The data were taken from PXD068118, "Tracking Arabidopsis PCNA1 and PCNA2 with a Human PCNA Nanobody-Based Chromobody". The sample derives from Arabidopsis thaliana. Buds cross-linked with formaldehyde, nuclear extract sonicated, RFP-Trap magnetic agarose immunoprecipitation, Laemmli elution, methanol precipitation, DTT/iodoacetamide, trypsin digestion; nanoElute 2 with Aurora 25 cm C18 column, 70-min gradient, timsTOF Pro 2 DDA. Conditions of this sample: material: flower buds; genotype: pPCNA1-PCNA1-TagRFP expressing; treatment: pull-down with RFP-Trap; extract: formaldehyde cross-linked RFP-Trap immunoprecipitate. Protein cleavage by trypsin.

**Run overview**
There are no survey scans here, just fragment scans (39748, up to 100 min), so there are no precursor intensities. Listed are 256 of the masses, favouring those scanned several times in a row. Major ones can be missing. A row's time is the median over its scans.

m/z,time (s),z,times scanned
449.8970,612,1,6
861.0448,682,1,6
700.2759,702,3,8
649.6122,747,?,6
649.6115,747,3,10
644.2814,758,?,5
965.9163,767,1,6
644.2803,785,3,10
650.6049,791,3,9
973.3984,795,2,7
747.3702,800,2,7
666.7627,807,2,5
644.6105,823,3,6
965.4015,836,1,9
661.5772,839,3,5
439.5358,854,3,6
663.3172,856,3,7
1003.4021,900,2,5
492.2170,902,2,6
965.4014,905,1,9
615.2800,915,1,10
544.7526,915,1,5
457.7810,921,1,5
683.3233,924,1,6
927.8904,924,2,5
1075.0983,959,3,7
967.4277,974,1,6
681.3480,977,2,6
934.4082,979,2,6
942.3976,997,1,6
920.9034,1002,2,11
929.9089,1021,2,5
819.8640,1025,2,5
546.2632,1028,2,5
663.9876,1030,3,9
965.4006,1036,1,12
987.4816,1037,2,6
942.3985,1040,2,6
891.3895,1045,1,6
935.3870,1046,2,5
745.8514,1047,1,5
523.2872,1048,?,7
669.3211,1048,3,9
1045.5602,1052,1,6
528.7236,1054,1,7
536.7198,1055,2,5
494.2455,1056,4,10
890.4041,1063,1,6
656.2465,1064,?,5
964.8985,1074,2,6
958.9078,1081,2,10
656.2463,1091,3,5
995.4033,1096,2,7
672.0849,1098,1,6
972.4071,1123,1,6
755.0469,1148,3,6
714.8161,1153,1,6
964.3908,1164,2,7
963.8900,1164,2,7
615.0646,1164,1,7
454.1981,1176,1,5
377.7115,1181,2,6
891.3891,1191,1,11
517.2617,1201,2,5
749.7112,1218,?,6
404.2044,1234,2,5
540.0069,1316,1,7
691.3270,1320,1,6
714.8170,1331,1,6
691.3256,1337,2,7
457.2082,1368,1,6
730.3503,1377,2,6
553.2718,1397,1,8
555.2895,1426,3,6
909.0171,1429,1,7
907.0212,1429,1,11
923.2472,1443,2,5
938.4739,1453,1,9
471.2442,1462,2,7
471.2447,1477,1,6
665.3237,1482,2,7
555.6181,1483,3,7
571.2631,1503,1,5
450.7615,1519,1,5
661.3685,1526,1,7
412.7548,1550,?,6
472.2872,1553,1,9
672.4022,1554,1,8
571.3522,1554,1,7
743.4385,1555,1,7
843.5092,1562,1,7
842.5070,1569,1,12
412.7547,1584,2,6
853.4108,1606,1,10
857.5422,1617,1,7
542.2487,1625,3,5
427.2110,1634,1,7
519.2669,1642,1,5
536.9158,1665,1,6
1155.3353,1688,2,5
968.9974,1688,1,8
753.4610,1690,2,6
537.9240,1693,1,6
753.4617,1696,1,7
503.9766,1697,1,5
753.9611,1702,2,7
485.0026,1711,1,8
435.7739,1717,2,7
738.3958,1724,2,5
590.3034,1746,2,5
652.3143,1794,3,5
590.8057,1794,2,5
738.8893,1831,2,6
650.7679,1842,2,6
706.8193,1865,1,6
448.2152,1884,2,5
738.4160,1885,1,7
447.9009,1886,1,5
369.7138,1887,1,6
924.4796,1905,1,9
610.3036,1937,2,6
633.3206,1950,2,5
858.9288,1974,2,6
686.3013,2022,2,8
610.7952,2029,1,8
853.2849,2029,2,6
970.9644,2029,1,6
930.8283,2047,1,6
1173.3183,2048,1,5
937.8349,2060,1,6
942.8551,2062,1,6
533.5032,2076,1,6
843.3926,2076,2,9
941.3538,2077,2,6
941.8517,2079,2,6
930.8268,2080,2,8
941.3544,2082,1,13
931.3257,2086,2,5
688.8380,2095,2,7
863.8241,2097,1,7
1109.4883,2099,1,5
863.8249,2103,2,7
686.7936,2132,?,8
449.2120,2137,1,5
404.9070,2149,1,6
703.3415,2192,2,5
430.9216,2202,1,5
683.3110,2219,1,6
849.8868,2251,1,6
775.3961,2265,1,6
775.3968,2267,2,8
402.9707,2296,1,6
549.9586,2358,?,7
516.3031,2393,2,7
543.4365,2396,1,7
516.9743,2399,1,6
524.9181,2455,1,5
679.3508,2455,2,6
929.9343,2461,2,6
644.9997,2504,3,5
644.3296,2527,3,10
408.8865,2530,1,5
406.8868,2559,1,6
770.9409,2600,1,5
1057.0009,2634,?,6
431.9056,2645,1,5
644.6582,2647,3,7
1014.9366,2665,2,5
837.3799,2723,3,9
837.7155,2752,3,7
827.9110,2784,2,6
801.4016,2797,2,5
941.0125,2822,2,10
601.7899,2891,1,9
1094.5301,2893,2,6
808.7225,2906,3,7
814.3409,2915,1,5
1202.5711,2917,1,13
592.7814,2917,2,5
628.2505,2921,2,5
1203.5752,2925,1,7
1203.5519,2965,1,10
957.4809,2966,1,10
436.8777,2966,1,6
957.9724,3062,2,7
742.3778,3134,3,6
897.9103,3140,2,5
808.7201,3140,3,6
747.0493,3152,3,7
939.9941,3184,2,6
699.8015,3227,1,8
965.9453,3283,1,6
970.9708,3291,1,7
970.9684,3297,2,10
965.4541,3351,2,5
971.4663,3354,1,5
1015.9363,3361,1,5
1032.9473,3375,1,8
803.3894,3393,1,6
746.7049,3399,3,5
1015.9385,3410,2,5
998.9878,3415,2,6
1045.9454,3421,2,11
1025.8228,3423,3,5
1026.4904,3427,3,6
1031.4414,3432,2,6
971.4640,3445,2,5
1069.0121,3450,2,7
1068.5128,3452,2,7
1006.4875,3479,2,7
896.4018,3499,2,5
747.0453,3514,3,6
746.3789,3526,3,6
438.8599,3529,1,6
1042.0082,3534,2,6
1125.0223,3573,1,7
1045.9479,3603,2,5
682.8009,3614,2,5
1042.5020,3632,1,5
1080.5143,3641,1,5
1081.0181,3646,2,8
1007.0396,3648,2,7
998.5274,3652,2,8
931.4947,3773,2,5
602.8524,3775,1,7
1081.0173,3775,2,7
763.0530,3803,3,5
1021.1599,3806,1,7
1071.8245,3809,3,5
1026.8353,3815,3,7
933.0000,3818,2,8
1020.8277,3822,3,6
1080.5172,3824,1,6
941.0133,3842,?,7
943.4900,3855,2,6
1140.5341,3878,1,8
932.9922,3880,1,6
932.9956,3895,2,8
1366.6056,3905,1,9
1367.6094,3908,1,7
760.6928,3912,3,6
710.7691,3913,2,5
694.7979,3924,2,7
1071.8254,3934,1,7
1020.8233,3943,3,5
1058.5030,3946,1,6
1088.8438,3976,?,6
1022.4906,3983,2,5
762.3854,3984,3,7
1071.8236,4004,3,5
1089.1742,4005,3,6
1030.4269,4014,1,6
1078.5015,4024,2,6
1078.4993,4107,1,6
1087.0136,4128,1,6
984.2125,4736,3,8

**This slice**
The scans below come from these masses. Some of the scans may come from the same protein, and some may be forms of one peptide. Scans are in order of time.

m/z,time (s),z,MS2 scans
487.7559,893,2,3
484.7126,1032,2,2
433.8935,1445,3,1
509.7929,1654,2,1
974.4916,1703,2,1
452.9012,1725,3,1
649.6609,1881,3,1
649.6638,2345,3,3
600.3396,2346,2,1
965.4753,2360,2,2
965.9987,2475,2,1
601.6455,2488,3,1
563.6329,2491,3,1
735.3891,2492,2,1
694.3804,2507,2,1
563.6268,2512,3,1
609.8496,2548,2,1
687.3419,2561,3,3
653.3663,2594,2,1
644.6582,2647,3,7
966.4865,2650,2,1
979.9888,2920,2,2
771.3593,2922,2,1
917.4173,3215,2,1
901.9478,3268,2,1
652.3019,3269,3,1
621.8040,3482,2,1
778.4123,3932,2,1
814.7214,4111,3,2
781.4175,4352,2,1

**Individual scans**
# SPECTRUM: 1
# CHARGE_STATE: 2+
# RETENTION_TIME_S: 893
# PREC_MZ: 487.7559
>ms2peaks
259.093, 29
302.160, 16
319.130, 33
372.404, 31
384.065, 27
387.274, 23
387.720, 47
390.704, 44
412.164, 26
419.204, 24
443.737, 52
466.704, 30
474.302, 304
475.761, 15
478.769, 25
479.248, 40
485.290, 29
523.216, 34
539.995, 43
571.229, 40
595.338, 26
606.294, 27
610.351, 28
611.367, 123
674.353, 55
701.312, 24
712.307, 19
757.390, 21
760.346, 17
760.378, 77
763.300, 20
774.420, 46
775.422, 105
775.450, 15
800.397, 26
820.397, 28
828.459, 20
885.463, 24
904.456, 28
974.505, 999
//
Interpretation: AEYHSIVR (99%)
Source protein: Proliferating cellular nuclear antigen 1 (PCNA, Q9M7Q7) (or a close relative)
Identified fragments: y3 = 387.274 | y6 2+ = 387.720 | y4 = 474.302 | parent-NH3 2+ = 479.248 | y5 = 611.367 | b6 = 701.312 | y6-NH3 = 757.390 | y6 = 774.420 | b7 = 800.397 | y7-H2O = 885.463 | parent = 974.505

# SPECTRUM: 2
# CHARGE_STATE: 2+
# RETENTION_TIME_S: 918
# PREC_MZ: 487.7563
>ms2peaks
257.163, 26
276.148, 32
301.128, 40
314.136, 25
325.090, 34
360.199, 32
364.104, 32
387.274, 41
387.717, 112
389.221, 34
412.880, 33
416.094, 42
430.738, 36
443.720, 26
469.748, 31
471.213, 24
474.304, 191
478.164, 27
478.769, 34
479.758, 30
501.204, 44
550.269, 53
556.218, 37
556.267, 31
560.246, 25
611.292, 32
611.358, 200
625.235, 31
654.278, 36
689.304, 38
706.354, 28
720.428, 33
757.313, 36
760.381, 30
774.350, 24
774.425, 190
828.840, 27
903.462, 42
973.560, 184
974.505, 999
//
The same precursor as scan 1 and at about the same time. Shared peaks include scan 1's y3, y4, y5, y6 and y6 2+.
Interpretation: AEYHSIVR (99%)
Source protein: Proliferating cellular nuclear antigen 1 (PCNA, Q9M7Q7) (or a close relative)
Identified fragments: y2-NH3 = 257.163 | y3 = 387.274 | y6 2+ = 387.717 | y7-NH3 2+ = 443.720 | y4 = 474.304 | b4 = 501.204 | y5 = 611.358 | y6 = 774.425 | y7 = 903.462 | parent = 974.505

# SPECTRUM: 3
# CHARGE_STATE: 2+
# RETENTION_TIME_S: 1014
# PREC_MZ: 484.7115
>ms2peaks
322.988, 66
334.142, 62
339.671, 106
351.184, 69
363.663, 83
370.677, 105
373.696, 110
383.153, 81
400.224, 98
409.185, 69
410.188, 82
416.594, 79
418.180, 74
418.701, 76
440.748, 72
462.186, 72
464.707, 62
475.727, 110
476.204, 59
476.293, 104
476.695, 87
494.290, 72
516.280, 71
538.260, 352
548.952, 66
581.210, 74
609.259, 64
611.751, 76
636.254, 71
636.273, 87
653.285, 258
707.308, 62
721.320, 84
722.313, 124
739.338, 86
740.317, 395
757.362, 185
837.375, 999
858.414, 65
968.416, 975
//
Interpretation: MPSN[Deamidated]EFSR (99%)
Source protein: Proliferating cellular nuclear antigen 1 (PCNA, Q9M7Q7)
Identified fragments: y7-H2O 2+ = 410.188 | parent-NH3 2+ = 476.204 | y4 = 538.260 | y5-NH3 = 636.254 | y5 = 653.285 | y6-H2O = 722.313 | y6 = 740.317 | y7 = 837.375 | parent = 968.416

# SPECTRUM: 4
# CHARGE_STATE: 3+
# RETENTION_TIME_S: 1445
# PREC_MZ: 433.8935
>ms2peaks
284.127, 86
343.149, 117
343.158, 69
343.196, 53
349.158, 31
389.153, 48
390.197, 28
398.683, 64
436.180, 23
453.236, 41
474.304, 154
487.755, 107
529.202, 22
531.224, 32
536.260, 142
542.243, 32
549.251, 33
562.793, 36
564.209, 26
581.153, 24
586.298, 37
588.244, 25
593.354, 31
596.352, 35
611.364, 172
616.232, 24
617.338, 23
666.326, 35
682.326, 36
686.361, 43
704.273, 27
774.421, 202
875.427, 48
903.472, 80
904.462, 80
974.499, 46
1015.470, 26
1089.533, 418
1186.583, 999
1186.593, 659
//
Compared with scan 2, this peptide measures about 325.16 Da heavier. Shared peaks include that scan's y4, y5, y6 and y7.
Interpretation: IPDAEYHSIVR (99%)
Source protein: Proliferating cellular nuclear antigen 1 (PCNA, Q9M7Q7) (or a close relative)
Identified fragments: y4 = 474.304 | y8 2+ = 487.755 | y9-H2O 2+ = 536.260 | y5-H2O = 593.354 | y5 = 611.364 | y6 = 774.421 | y7 = 903.472 | y8 = 974.499 | y9 = 1089.533 | y10 = 1186.583

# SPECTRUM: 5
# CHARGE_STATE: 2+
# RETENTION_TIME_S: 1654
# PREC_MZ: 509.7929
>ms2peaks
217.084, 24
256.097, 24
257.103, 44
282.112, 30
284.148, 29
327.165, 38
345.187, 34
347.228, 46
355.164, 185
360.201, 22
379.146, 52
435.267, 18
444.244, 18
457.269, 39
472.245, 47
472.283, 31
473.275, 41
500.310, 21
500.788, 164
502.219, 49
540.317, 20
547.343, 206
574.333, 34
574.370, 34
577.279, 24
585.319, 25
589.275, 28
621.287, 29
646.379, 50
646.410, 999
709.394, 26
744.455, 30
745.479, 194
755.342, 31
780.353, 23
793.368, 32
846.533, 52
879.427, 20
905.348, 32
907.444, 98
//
Interpretation: GDTVVISVTK (99%)
Source protein: Proliferating cellular nuclear antigen 1 (PCNA, Q9M7Q7) (or a close relative)
Identified fragments: y3 = 347.228 | b4-H2O = 355.164 | parent-H2O 2+ = 500.788 | y5 = 547.343 | b6 = 585.319 | y6 = 646.410 | y7 = 745.479 | y8 = 846.533

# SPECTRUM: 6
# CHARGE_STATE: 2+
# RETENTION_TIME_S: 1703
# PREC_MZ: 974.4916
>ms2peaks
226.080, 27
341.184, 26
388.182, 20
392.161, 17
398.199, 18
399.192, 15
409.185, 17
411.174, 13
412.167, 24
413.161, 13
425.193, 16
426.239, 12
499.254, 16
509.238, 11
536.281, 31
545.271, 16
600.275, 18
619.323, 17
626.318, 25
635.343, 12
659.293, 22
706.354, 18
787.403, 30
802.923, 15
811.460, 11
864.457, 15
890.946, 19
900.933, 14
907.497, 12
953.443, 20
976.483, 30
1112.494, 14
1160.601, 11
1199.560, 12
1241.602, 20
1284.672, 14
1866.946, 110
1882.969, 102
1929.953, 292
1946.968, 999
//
Interpretation: QNTTVDKPEDAIVIEM[Oxidation]K selected as M+1 (70%) or another sequence or form (30%)
Source protein: Proliferating cellular nuclear antigen 1 (PCNA, Q9M7Q7), if the peptide is right
Identified fragments: b2-NH3 = 226.080 | y4 = 536.281 | b11 2+ = 600.275 | y5 = 635.343 | b6 = 659.293 | b13 2+ = 706.354 | b7 = 787.403 | b16 2+ = 900.933 | y10 = 1160.601 | b11 = 1199.560 | parent = 1946.968

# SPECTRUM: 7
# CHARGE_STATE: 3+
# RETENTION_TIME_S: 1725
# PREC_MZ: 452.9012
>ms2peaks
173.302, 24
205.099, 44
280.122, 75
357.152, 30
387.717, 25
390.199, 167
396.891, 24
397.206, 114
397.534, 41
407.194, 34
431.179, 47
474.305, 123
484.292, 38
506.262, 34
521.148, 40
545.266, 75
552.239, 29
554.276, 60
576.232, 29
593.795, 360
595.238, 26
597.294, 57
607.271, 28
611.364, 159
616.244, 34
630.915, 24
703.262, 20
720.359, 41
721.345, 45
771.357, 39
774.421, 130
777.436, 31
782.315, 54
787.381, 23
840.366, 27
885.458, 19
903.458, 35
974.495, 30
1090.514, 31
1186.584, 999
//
Relative to scan 4, the neutral mass is about 57.02 Da heavier. Recurring here: that scan's y4, y5, y6, y7, y8 and y10.
Interpretation: GIPDAEYHSIVR (99%)
Source protein: Proliferating cellular nuclear antigen 1 (PCNA, Q9M7Q7) (or a close relative)
Identified fragments: y6 2+ = 387.717 | int(IPDA) = 397.206 | y4 = 474.305 | y9 2+ = 545.266 | int(PDAEY) = 576.232 | y10 2+ = 593.795 | y5 = 611.364 | y6 = 774.421 | y7-H2O = 885.458 | y7 = 903.458 | y8 = 974.495 | y10 = 1186.584

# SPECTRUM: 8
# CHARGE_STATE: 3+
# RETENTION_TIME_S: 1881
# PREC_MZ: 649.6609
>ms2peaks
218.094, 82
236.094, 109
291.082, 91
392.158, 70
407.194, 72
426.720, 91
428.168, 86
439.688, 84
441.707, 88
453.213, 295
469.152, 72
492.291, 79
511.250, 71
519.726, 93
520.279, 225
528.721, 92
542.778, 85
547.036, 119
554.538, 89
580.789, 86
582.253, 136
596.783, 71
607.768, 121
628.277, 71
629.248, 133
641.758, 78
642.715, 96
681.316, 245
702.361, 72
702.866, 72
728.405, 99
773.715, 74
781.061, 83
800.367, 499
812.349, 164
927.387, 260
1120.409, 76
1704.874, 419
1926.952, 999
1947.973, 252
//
Interpretation: QNTTVDKP[Oxidation]EDAIVIEMK (35%) or another sequence or form (65%)
Source protein: Proliferating cellular nuclear antigen 1 (PCNA, Q9M7Q7), if the peptide is right
Identified fragments: y3 = 407.194 | y4 = 520.279 | y10 2+ = 580.789 | y12 2+ = 702.361 | y12 2+ iso1 = 702.866 | y15 = 1704.874

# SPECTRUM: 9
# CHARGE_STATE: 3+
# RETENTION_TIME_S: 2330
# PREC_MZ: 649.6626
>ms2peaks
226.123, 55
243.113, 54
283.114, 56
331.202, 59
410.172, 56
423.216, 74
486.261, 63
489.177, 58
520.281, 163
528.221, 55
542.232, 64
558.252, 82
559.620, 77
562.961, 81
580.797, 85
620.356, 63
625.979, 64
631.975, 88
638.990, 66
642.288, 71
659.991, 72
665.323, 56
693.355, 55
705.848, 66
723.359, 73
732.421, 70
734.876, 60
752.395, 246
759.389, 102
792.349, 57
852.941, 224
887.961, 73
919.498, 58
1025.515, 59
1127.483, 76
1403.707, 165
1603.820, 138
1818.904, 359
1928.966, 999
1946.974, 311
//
Interpretation: QNTTVDKP[Oxidation]EDAIVIEMK (80%) or QNTTVDKPEDAIVIEM[Oxidation]K (5%)
The doubt is over which residue is modified.
Source protein: Proliferating cellular nuclear antigen 1 (PCNA, Q9M7Q7)
Identified fragments under the best match: b2 = 243.113 | y4 = 520.281 | y10 2+ = 580.797 | y12-H2O 2+ = 693.355 | b13-NH3 2+ = 705.848 | y6 = 732.421 | y15 2+ = 852.941 | b10-NH3 = 1127.483 | y12 = 1403.707 | y14 = 1603.820 | y16 = 1818.904 | parent = 1946.974

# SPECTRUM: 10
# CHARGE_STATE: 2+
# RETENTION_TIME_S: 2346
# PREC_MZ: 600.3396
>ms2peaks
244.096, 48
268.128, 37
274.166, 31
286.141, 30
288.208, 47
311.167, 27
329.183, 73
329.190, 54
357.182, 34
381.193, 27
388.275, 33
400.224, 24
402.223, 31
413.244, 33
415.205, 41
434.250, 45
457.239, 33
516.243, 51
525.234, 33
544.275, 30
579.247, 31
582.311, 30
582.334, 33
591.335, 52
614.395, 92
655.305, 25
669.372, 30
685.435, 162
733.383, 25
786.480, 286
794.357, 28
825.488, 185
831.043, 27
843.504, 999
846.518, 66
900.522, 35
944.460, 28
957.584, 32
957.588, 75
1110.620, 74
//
Interpretation: AGDIGTANIVLR (99%)
Source protein: Proliferating cellular nuclear antigen 1 (PCNA, Q9M7Q7) (or a close relative)
Identified fragments: b3 = 244.096 | int(GDI) = 286.141 | y2 = 288.208 | a4 = 329.183 | b4 = 357.182 | y8-H2O 2+ = 413.244 | parent-H2O 2+ = 591.335 | y5 = 614.395 | y6 = 685.435 | y7 = 786.480 | y8-H2O = 825.488 | y8 = 843.504 | y11-H2O = 1110.620

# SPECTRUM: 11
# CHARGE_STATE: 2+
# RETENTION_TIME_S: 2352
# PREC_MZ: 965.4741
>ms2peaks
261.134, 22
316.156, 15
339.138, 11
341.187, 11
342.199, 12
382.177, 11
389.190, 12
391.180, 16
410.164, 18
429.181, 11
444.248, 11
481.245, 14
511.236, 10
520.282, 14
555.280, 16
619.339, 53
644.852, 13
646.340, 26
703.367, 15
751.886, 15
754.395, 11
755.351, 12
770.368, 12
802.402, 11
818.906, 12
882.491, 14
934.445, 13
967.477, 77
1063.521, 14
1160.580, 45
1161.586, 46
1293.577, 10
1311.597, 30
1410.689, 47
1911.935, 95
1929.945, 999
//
Interpretation: [Gln->pyro-Glu]-QNTTVDKPEDAIVIEM[Oxidation]K (55%) or [Gln->pyro-Glu]-QNTTVDKP[Oxidation]EDAIVIEMK (35%)
The doubt is over which residue is modified.
Source protein: Proliferating cellular nuclear antigen 1 (PCNA, Q9M7Q7)
Identified fragments under the best match: b4-H2O = 410.164 | y11 2+ = 644.852 | y13 2+ = 751.886 | b14 2+ = 754.395 | b7 = 770.368 | y14 2+ = 802.402 | b15 2+ = 818.906 | y9 = 1063.521 | y10 = 1160.580 | y10 iso1 = 1161.586 | parent = 1929.945

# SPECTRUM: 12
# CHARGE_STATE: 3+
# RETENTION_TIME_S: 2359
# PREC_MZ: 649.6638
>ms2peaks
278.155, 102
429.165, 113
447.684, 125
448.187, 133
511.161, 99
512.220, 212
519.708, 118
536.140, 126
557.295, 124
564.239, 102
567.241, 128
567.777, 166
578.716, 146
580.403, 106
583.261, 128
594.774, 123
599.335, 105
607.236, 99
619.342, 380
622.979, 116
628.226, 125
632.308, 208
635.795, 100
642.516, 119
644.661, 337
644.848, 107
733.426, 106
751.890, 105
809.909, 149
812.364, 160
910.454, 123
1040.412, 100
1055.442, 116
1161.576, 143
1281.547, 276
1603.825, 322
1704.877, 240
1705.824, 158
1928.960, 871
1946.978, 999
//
Interpretation: QNTTVDKP[Oxidation]EDAIVIEMK (35%) or another sequence or form (65%)
Source protein: Proliferating cellular nuclear antigen 1 (PCNA, Q9M7Q7), if the peptide is right
Identified fragments: y2 = 278.155 | b10-NH3 2+ = 564.239 | y5 = 619.342 | y11 2+ = 644.848 | y13 2+ = 751.890 | y14 = 1603.825 | y15 = 1704.877 | parent = 1946.978

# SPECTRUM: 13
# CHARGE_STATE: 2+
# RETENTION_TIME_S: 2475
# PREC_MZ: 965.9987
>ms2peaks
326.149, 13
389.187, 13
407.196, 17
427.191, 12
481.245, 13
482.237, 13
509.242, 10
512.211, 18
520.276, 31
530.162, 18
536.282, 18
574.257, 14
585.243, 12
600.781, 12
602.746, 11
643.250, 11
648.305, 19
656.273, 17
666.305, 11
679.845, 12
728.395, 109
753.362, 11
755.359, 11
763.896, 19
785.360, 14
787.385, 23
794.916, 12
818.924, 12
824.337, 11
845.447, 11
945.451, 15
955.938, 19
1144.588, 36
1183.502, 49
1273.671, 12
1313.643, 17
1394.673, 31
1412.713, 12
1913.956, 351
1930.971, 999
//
Interpretation: QNTTVDKPEDAIVIEMK (60%) or another sequence or form (40%)
Source protein: Proliferating cellular nuclear antigen 1 (PCNA, Q9M7Q7), if the peptide is right
Identified fragments: b3-H2O = 326.149 | y3-H2O = 389.187 | y3 = 407.196 | b4-H2O = 427.191 | y4 = 520.276 | b12-NH3 2+ = 648.305 | b7 = 787.385 | y10 = 1144.588 | b13-NH3 = 1394.673 | parent = 1930.971

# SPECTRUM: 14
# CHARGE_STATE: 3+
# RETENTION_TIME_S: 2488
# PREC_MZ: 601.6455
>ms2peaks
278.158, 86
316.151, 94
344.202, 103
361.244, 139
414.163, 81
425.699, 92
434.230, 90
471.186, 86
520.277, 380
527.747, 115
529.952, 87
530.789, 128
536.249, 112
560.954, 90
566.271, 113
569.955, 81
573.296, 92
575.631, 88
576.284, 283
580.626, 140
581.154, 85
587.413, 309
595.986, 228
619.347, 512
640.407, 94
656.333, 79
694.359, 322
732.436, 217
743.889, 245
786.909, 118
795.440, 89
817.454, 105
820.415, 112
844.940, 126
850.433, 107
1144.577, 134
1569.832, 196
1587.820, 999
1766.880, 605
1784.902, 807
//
Interpretation: NTTVDKPEDAIVIEMK (99%)
Source protein: Proliferating cellular nuclear antigen 1 (PCNA, Q9M7Q7)
Identified fragments: int(TVD) = 316.151 | y4 = 520.277 | b10 2+ = 536.249 | y5 = 619.347 | y12 2+ = 694.359 | y6 = 732.436 | y13 2+ = 743.889 | y15 2+ = 844.940 | y10 = 1144.577 | y14-H2O = 1569.832 | y14 = 1587.820

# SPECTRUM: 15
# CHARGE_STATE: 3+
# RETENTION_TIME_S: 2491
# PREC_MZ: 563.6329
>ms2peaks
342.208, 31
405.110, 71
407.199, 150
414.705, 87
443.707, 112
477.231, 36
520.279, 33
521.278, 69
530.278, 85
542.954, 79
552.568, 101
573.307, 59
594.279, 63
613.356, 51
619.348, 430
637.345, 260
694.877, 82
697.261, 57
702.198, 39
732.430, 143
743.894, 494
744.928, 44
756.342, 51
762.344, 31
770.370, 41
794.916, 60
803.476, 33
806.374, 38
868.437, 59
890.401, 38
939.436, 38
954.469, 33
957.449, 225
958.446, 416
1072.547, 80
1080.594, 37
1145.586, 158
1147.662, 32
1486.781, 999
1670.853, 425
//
Against scan 14, this peptide measures about 114.04 Da lighter. The peaks in common include scan 14's y4, y5, y6 and y13 2+.
Interpretation: TTVDKPEDAIVIEMK (90%)
Source protein: Proliferating cellular nuclear antigen 1 (PCNA, Q9M7Q7)
Identified fragments: y3 = 407.199 | b8 2+ = 443.707 | y4 = 520.279 | y5 = 619.348 | y6 = 732.430 | y13 2+ = 743.894 | y7 = 803.476 | b9-H2O = 939.436 | b9 = 957.449 | y13 = 1486.781

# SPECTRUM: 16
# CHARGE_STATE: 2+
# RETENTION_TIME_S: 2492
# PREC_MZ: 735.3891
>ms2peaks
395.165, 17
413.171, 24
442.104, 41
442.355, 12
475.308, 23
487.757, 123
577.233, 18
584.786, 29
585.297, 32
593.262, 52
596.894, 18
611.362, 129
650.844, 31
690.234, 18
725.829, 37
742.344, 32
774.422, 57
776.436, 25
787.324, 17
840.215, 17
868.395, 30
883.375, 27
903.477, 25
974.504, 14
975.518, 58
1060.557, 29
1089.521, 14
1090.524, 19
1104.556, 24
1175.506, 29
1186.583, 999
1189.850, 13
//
Compared with scan 7, the neutral mass is about 113.08 Da heavier. The peaks in common include that scan's y5, y6, y7, y8 and y10.
Interpretation: LGIPDAEYHSIVR (99%)
Source protein: Proliferating cellular nuclear antigen 1 (PCNA, Q9M7Q7) (or a close relative)
Identified fragments: y8 2+ = 487.757 | y10-H2O 2+ = 584.786 | y5 = 611.362 | y6 = 774.422 | y7 = 903.477 | y8 = 974.504 | y9 = 1089.521 | y9 iso1 = 1090.524 | y10 = 1186.583

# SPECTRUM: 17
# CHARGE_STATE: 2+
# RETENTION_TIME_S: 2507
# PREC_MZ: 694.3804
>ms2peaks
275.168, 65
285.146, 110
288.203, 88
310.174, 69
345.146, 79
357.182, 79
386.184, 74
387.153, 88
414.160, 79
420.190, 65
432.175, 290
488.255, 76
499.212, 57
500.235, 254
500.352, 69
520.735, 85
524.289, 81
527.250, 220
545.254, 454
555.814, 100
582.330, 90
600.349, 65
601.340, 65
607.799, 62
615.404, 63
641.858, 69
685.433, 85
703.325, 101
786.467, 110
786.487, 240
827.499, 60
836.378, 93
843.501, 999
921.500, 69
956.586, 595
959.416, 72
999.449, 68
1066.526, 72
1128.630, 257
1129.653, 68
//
Compared with scan 10, this peptide measures about 188.08 Da heavier. Recurring here: scan 10's y2, y6, y7 and y8. Shifted by that mass: scan 10's b3 to 432.175 (b5 here), b4 to 545.254 (b6 here).
Interpretation: STAGDIGTANIVLR (99%)
Source protein: Proliferating cellular nuclear antigen 1 (PCNA, Q9M7Q7) (or a close relative)
Identified fragments: y2 = 288.203 | b5-H2O = 414.160 | b5 = 432.175 | y4 = 500.352 | b6-H2O = 527.250 | b6 = 545.254 | y11-H2O 2+ = 555.814 | y12 2+ = 600.349 | y13-H2O 2+ = 641.858 | y6 = 685.433 | b8 = 703.325 | y7 = 786.487 | y8 = 843.501 | y9 = 956.586 | y11 = 1128.630

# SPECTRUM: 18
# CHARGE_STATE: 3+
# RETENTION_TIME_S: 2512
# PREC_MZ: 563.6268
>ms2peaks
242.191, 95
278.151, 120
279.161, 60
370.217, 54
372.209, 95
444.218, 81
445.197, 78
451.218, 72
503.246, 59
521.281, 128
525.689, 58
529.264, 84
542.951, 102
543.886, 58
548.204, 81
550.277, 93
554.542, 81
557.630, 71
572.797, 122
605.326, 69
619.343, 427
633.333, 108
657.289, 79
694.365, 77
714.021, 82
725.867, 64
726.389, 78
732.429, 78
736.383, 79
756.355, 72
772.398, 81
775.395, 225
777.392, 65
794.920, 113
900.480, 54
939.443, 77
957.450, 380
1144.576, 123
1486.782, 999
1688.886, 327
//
Same precursor as scan 15 and at about the same time. The peaks in common include that scan's b9, y5, y6 and y13.
Interpretation: TTVDKPEDAIVIEMK (90%)
Source protein: Proliferating cellular nuclear antigen 1 (PCNA, Q9M7Q7)
Identified fragments: y2 = 278.151 | y4-NH3 = 503.246 | parent-H2O 3+ = 557.630 | y10 2+ = 572.797 | y5 = 619.343 | b12-NH3 2+ = 633.333 | y12 2+ = 694.365 | y6 = 732.429 | y8-H2O = 900.480 | b9-H2O = 939.443 | b9 = 957.450 | y10 = 1144.576 | y13 = 1486.782

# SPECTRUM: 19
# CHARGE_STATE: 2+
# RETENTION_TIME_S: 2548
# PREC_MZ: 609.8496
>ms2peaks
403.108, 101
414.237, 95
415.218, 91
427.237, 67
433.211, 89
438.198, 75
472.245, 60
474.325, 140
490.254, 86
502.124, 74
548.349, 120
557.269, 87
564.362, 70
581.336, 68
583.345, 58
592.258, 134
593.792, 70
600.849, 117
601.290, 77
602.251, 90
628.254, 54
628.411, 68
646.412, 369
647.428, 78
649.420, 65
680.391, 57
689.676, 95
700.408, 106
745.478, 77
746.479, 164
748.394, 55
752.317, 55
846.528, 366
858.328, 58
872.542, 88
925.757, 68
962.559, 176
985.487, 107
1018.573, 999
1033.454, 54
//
Against scan 5, this peptide measures about 200.11 Da heavier. The peaks in common include scan 5's y6, y7 and y8.
Interpretation: SIGDTVVISVTK (80%) or another sequence or form (20%)
Source protein: Proliferating cellular nuclear antigen 1 (PCNA, Q9M7Q7) (or a close relative), if the peptide is right
Identified fragments: int(DTVV) = 415.218 | parent-H2O 2+ = 600.849 | y6-H2O = 628.411 | y6 = 646.412 | y7 = 745.478 | y8 = 846.528 | y10 = 1018.573

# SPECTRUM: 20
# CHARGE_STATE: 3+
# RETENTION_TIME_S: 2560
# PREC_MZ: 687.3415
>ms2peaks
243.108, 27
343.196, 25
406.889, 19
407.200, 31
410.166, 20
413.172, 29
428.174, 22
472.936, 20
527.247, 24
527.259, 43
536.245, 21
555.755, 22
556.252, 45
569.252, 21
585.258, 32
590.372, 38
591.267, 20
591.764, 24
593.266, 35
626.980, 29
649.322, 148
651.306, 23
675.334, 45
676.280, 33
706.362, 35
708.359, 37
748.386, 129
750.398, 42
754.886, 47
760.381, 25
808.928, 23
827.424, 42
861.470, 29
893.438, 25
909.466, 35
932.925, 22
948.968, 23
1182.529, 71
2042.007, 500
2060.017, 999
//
Interpretation: QNTTVDKPEDAIVIEMKE (90%)
Source protein: Proliferating cellular nuclear antigen 1 (PCNA, Q9M7Q7)
Identified fragments: b2 = 243.108 | int(VDK) = 343.196 | y3 = 407.200 | b4-NH3 = 428.174 | b5-NH3 = 527.247 | y4 = 536.245 | b10-H2O 2+ = 555.755 | b10-NH3 2+ = 556.252 | b11-H2O 2+ = 591.267 | b11-NH3 2+ = 591.764 | y5 = 649.322 | b13 2+ = 706.362 | y6 = 748.386 | b15 2+ = 827.424 | y7 = 861.470 | y16 2+ = 909.466 | b11-NH3 = 1182.529 | parent = 2060.017

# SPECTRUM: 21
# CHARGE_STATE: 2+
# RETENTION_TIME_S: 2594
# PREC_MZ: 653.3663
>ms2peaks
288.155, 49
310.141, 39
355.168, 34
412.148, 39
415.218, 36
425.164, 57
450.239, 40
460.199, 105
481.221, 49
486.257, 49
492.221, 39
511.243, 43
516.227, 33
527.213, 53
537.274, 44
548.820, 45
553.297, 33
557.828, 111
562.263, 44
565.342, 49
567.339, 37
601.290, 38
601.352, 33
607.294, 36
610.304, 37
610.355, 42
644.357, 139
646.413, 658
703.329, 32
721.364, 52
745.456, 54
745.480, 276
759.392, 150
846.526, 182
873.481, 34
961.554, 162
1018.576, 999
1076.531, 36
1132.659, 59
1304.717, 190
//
Relative to scan 5, the neutral mass is about 287.15 Da heavier. Recurring here: scan 5's y6, y7 and y8.
Interpretation: SSIGDTVVISVTK (99%)
Source protein: Proliferating cellular nuclear antigen 1 (PCNA, Q9M7Q7) (or a close relative)
Identified fragments: b3 = 288.155 | int(DTVV) = 415.218 | b5 = 460.199 | parent-H2O 2+ = 644.357 | y6 = 646.413 | y7 = 745.480 | b8 = 759.392 | y8 = 846.526 | y9 = 961.554 | y10 = 1018.576

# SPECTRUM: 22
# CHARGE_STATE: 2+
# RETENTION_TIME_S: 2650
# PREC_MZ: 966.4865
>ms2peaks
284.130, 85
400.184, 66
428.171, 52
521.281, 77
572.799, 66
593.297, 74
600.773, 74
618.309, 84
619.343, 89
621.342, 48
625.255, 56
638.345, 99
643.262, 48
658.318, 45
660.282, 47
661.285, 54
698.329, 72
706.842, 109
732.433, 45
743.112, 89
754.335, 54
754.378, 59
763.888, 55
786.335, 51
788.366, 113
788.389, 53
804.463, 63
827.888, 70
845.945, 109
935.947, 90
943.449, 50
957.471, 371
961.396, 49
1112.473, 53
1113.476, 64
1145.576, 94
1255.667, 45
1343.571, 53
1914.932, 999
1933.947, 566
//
Against scan 14, the neutral mass is about 129.04 Da heavier. Shared peaks include that scan's y5 and y6. Moved by the same mass, divided by the ion's charge: scan 14's b10 2+ to 600.773 (b11 2+ here).
Interpretation: QN[Deamidated]TTVDKPEDAIVIEMK (65%) or Q[Deamidated]NTTVDKPEDAIVIEMK (5%) or another sequence or form (30%)
The doubt is over which residue is modified.
Source protein: Proliferating cellular nuclear antigen 1 (PCNA, Q9M7Q7), if the peptide is right
Identified fragments under the best match: y10 2+ = 572.799 | b11 2+ = 600.773 | y5 = 619.343 | b6-NH3 = 643.262 | b6 = 660.282 | b13-NH3 2+ = 698.329 | b13 2+ = 706.842 | y6 = 732.433 | b14-H2O 2+ = 754.378 | parent-H2O 2+ = 957.471 | b10-NH3 = 1112.473 | b10-NH3 iso1 = 1113.476 | y11-NH3 = 1255.667

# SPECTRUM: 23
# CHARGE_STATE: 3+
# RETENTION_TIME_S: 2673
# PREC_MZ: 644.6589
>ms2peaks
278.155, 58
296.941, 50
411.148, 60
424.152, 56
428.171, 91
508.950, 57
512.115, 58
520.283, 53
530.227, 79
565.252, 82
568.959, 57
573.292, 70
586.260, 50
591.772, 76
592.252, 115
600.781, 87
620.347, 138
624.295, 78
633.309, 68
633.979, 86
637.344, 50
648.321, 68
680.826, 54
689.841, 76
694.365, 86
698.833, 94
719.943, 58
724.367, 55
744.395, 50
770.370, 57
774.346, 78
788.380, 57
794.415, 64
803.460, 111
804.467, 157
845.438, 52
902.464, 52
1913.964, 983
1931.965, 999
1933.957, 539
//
Interpretation: none found

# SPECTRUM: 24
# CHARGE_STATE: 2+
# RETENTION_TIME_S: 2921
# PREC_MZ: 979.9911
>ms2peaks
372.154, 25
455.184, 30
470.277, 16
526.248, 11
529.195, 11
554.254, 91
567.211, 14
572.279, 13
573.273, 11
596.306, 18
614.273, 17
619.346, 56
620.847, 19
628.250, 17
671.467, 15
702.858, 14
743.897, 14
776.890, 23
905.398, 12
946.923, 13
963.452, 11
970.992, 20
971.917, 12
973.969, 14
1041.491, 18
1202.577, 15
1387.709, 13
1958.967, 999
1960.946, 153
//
Interpretation: [Formyl]-QNTTVDKPEDAIVIEMK (40%) or another sequence or form (60%)
Source protein: Proliferating cellular nuclear antigen 1 (PCNA, Q9M7Q7), if the peptide is right
Identified fragments: b3 = 372.154 | b4-H2O = 455.184 | b5-H2O = 554.254 | b11 2+ = 614.273 | y5 = 619.346 | y13 2+ = 743.897 | b14 2+ = 776.890 | parent-H2O 2+ = 970.992 | b9 = 1041.491 | y12 = 1387.709 | parent = 1958.967

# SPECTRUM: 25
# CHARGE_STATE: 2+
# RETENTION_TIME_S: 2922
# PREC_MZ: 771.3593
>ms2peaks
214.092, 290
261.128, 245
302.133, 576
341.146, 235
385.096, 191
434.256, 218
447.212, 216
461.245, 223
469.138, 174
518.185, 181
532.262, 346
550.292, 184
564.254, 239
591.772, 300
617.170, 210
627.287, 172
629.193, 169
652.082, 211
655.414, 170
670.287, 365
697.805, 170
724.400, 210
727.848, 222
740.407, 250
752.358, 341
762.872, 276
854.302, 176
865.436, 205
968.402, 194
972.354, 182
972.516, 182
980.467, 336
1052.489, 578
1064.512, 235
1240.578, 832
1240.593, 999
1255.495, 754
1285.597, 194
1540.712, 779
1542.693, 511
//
Interpretation: not identified

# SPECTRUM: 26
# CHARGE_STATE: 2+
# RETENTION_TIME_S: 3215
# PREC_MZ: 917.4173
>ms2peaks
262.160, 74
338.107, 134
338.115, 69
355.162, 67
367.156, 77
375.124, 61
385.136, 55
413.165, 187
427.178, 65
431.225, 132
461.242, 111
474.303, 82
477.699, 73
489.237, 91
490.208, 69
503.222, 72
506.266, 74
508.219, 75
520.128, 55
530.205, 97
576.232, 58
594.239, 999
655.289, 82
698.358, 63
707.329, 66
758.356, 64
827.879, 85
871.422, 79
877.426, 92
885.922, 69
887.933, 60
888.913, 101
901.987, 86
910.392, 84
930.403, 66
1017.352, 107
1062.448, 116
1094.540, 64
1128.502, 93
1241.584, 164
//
Interpretation: LM[Oxidation]DIDSEHLGIPDAEY (55%) or another sequence or form (45%)
Source protein: Proliferating cellular nuclear antigen 1 (PCNA, Q9M7Q7) (or a close relative), if the peptide is right
Identified fragments: int(PDAE) = 413.165 | a4 = 461.242 | b4 = 489.237 | y5-H2O = 576.232 | y5 = 594.239 | y6 = 707.329 | y8 = 877.426

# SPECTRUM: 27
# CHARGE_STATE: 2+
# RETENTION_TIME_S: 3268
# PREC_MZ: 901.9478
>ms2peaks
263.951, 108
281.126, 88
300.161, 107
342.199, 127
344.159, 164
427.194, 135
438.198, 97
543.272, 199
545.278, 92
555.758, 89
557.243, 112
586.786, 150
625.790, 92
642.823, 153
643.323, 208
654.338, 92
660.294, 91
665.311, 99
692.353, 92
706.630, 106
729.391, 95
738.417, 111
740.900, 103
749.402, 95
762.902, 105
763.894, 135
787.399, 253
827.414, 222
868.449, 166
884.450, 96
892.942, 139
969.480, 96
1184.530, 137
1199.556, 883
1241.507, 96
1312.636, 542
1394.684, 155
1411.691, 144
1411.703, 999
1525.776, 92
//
Interpretation: QNTTVDKPEDAIVIEM (99%)
Source protein: Proliferating cellular nuclear antigen 1 (PCNA, Q9M7Q7) (or a close relative)
Identified fragments: b3 = 344.159 | b4-H2O = 427.194 | b10-H2O 2+ = 555.758 | b14 2+ = 762.902 | b7 = 787.399 | b15 2+ = 827.414 | b8 = 884.450 | parent-H2O 2+ = 892.942 | b11 = 1199.556 | b12 = 1312.636 | b13-NH3 = 1394.684 | b13 = 1411.703

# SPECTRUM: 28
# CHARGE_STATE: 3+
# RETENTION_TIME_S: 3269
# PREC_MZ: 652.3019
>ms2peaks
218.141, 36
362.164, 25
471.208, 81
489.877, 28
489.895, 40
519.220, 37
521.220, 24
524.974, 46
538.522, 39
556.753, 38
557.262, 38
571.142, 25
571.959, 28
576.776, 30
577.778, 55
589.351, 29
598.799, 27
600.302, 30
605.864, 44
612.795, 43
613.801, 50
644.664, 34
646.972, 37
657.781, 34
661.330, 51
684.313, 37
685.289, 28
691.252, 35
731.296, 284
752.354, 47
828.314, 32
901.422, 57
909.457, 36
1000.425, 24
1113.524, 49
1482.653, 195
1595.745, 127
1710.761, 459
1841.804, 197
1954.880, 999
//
Interpretation: LMDIDSEHLGIPDAEYH (99%)
Source protein: Proliferating cellular nuclear antigen 1 (PCNA, Q9M7Q7) (or a close relative)
Identified fragments: b8 2+ = 471.208 | y4 = 519.220 | b11 2+ = 612.795 | b12 2+ = 661.330 | y12 2+ = 684.313 | y6 = 731.296 | y8 = 901.422 | y13 = 1482.653 | y14 = 1595.745 | y15 = 1710.761 | y16 = 1841.804 | parent = 1954.880

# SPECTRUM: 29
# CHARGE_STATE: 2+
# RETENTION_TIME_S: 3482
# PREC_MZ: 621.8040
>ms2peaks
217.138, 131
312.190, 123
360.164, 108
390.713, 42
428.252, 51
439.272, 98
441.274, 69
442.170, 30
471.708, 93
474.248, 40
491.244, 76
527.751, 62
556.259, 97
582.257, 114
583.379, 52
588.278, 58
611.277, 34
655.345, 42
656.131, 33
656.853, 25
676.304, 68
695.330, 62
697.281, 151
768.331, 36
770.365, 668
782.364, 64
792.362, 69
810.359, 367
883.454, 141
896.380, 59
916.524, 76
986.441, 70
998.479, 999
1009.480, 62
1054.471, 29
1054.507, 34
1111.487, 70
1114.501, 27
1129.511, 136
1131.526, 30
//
Compared with scan 28, the neutral mass is about 712.29 Da lighter. Moved by the same mass: that scan's y13 to 770.365 (y7 here), y14 to 883.454 (y8 here), y15 to 998.479 (y9 here), y16 to 1129.511 (y10 here).
Interpretation: LMDIDSEHLGI (99%)
Source protein: Proliferating cellular nuclear antigen 1 (PCNA, Q9M7Q7) (or a close relative)
Identified fragments: a2 = 217.138 | b3 = 360.164 | y4 = 439.272 | b9 2+ = 527.751 | b10 2+ = 556.259 | b5 = 588.278 | y6 = 655.345 | y7 = 770.365 | y8 = 883.454 | y9 = 998.479 | b9 = 1054.471 | b10 = 1111.487 | y10 = 1129.511

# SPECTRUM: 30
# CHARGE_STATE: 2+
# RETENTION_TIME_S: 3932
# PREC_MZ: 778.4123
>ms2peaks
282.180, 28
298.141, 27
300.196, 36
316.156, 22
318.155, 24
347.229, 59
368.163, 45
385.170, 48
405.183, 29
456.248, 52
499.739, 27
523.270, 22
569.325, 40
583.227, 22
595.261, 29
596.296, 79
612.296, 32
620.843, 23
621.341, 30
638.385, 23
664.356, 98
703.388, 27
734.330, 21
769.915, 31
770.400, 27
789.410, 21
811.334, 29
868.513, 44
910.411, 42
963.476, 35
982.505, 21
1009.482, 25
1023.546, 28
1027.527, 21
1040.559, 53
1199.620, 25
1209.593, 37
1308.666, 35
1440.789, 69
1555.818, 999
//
Interpretation: DLSSIGDTVVISVTK with a sodium ion in place of a proton (+21.982 Da) (unlocalised) (90%)
Source protein: Proliferating cellular nuclear antigen 1 (PCNA, Q9M7Q7) (or a close relative)
Identified fragments: b3-H2O = 298.141 | y3 = 347.229 | b4-H2O = 385.170 | y12 2+ = 620.843 | y12 2+ iso1 = 621.341 | y13 2+ = 664.356 | b9 = 910.411 | b10 = 1009.482 | y10 = 1040.559 | b12 = 1209.593 | b13 = 1308.666 | y14 = 1440.789 | parent = 1555.818

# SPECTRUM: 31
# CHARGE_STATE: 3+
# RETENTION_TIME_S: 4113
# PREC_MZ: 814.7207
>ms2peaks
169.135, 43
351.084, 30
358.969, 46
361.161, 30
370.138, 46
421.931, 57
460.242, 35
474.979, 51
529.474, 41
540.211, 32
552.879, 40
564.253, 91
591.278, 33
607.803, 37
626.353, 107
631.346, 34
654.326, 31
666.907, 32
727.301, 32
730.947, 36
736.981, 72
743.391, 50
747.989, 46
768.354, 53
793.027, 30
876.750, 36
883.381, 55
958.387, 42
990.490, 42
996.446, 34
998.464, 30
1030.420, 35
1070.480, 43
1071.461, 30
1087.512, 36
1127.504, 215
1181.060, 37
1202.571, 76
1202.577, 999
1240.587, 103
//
Interpretation: LM[Oxidation]DIDSEHLGIPDAEYH[Oxidation]SIVR (25%) or LMDIDSEH[Oxidation]LGIPDAEYH[Oxidation]SIVR (10%) or another sequence or form (65%)
The doubt is over which residue is modified.
Source protein: Proliferating cellular nuclear antigen 1 (PCNA, Q9M7Q7) (or a close relative), if the peptide is right
Identified fragments under the best match: y7 2+ = 460.242 | b10 2+ = 564.253 | y13 2+ = 743.391 | y8 = 990.490 | b9 = 1070.480 | y9-H2O = 1087.512 | b10 = 1127.504 | y10 = 1202.577 | b11 = 1240.587

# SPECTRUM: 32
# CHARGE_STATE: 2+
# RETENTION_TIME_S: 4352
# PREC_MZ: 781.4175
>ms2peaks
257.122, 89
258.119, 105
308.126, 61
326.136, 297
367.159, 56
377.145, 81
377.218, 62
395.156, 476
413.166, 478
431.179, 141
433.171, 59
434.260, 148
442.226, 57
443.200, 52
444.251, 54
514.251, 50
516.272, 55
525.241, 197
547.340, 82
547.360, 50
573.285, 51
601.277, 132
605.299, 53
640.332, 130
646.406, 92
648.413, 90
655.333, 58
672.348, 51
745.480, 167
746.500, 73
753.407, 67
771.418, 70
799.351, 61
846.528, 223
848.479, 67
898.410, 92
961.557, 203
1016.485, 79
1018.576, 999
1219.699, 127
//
Against scan 21, this peptide measures about 256.10 Da heavier. Shared peaks include scan 21's y6, y7, y8, y9 and y10.
Interpretation: [Formyl]-DLSSIGDTVVISVTK (90%)
Source protein: Proliferating cellular nuclear antigen 1 (PCNA, Q9M7Q7) (or a close relative)
Identified fragments: b3-H2O = 326.136 | b4-H2O = 413.166 | b4 = 431.179 | y4 = 434.260 | y5 = 547.340 | a6 = 573.285 | b6 = 601.277 | y6 = 646.406 | y7 = 745.480 | b8-H2O = 799.351 | y8 = 846.528 | b9-H2O = 898.410 | y9 = 961.557 | y10 = 1018.576

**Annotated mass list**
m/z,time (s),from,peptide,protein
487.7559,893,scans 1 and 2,AEYHSIVR,PCNA (or a close relative)
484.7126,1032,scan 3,MPSN[Deamidated]EFSR,PCNA
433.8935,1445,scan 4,IPDAEYHSIVR,PCNA (or a close relative)
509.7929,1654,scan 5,GDTVVISVTK,PCNA (or a close relative)
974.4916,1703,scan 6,QNTTVDKPEDAIVIEM[Oxidation]K selected as M+1 (uncertain),"PCNA, if the peptide is right"
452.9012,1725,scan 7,GIPDAEYHSIVR,PCNA (or a close relative)
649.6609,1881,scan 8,QNTTVDKP[Oxidation]EDAIVIEMK (only a guess),"PCNA, if the peptide is right"
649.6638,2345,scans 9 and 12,QNTTVDKP[Oxidation]EDAIVIEMK (site uncertain),PCNA
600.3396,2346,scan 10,AGDIGTANIVLR,PCNA (or a close relative)
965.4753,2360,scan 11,[Gln->pyro-Glu]-QNTTVDKPEDAIVIEM[Oxidation]K (site uncertain),PCNA
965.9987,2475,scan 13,QNTTVDKPEDAIVIEMK (uncertain),"PCNA, if the peptide is right"
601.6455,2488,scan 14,NTTVDKPEDAIVIEMK,PCNA
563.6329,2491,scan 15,TTVDKPEDAIVIEMK,PCNA
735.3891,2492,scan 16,LGIPDAEYHSIVR,PCNA (or a close relative)
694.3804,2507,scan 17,STAGDIGTANIVLR,PCNA (or a close relative)
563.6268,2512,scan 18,TTVDKPEDAIVIEMK,PCNA
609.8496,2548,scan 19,SIGDTVVISVTK (uncertain),"PCNA (or a close relative), if the peptide is right"
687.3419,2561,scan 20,QNTTVDKPEDAIVIEMKE,PCNA
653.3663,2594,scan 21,SSIGDTVVISVTK,PCNA (or a close relative)
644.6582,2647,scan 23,no label,-
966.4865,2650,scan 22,QN[Deamidated]TTVDKPEDAIVIEMK (uncertain),"PCNA, if the peptide is right"
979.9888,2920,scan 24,[Formyl]-QNTTVDKPEDAIVIEMK (only a guess),"PCNA, if the peptide is right"
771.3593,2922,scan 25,no label,-
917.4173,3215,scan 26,LM[Oxidation]DIDSEHLGIPDAEY (uncertain),"PCNA (or a close relative), if the peptide is right"
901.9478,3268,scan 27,QNTTVDKPEDAIVIEM,PCNA (or a close relative)
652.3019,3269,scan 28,LMDIDSEHLGIPDAEYH,PCNA (or a close relative)
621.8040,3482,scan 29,LMDIDSEHLGI,PCNA (or a close relative)
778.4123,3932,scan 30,"DLSSIGDTVVISVTK and a sodium ion in place of a proton (+21.982 Da), position not fixed by the fragments",PCNA (or a close relative)
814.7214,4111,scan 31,LM[Oxidation]DIDSEHLGIPDAEYH[Oxidation]SIVR (only a guess),"PCNA (or a close relative), if the peptide is right"
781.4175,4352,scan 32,[Formyl]-DLSSIGDTVVISVTK,PCNA (or a close relative)

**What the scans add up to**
- Scans 1, 2, 3, 4, 5, 7, 9, 10, 11, 14, 15, 16, 17, 18, 20, 21, 27, 28, 29, 30 and 32: 17 peptides of Proliferating cellular nuclear antigen 1 (PCNA, Q9M7Q7). These scans cover residues 118-146, 150-164 and 170-201 of its 263 residues. 12 of the peptides could also come from a close relative. Scans 6, 8, 12, 13, 19, 22, 24, 26 and 31 may belong here too.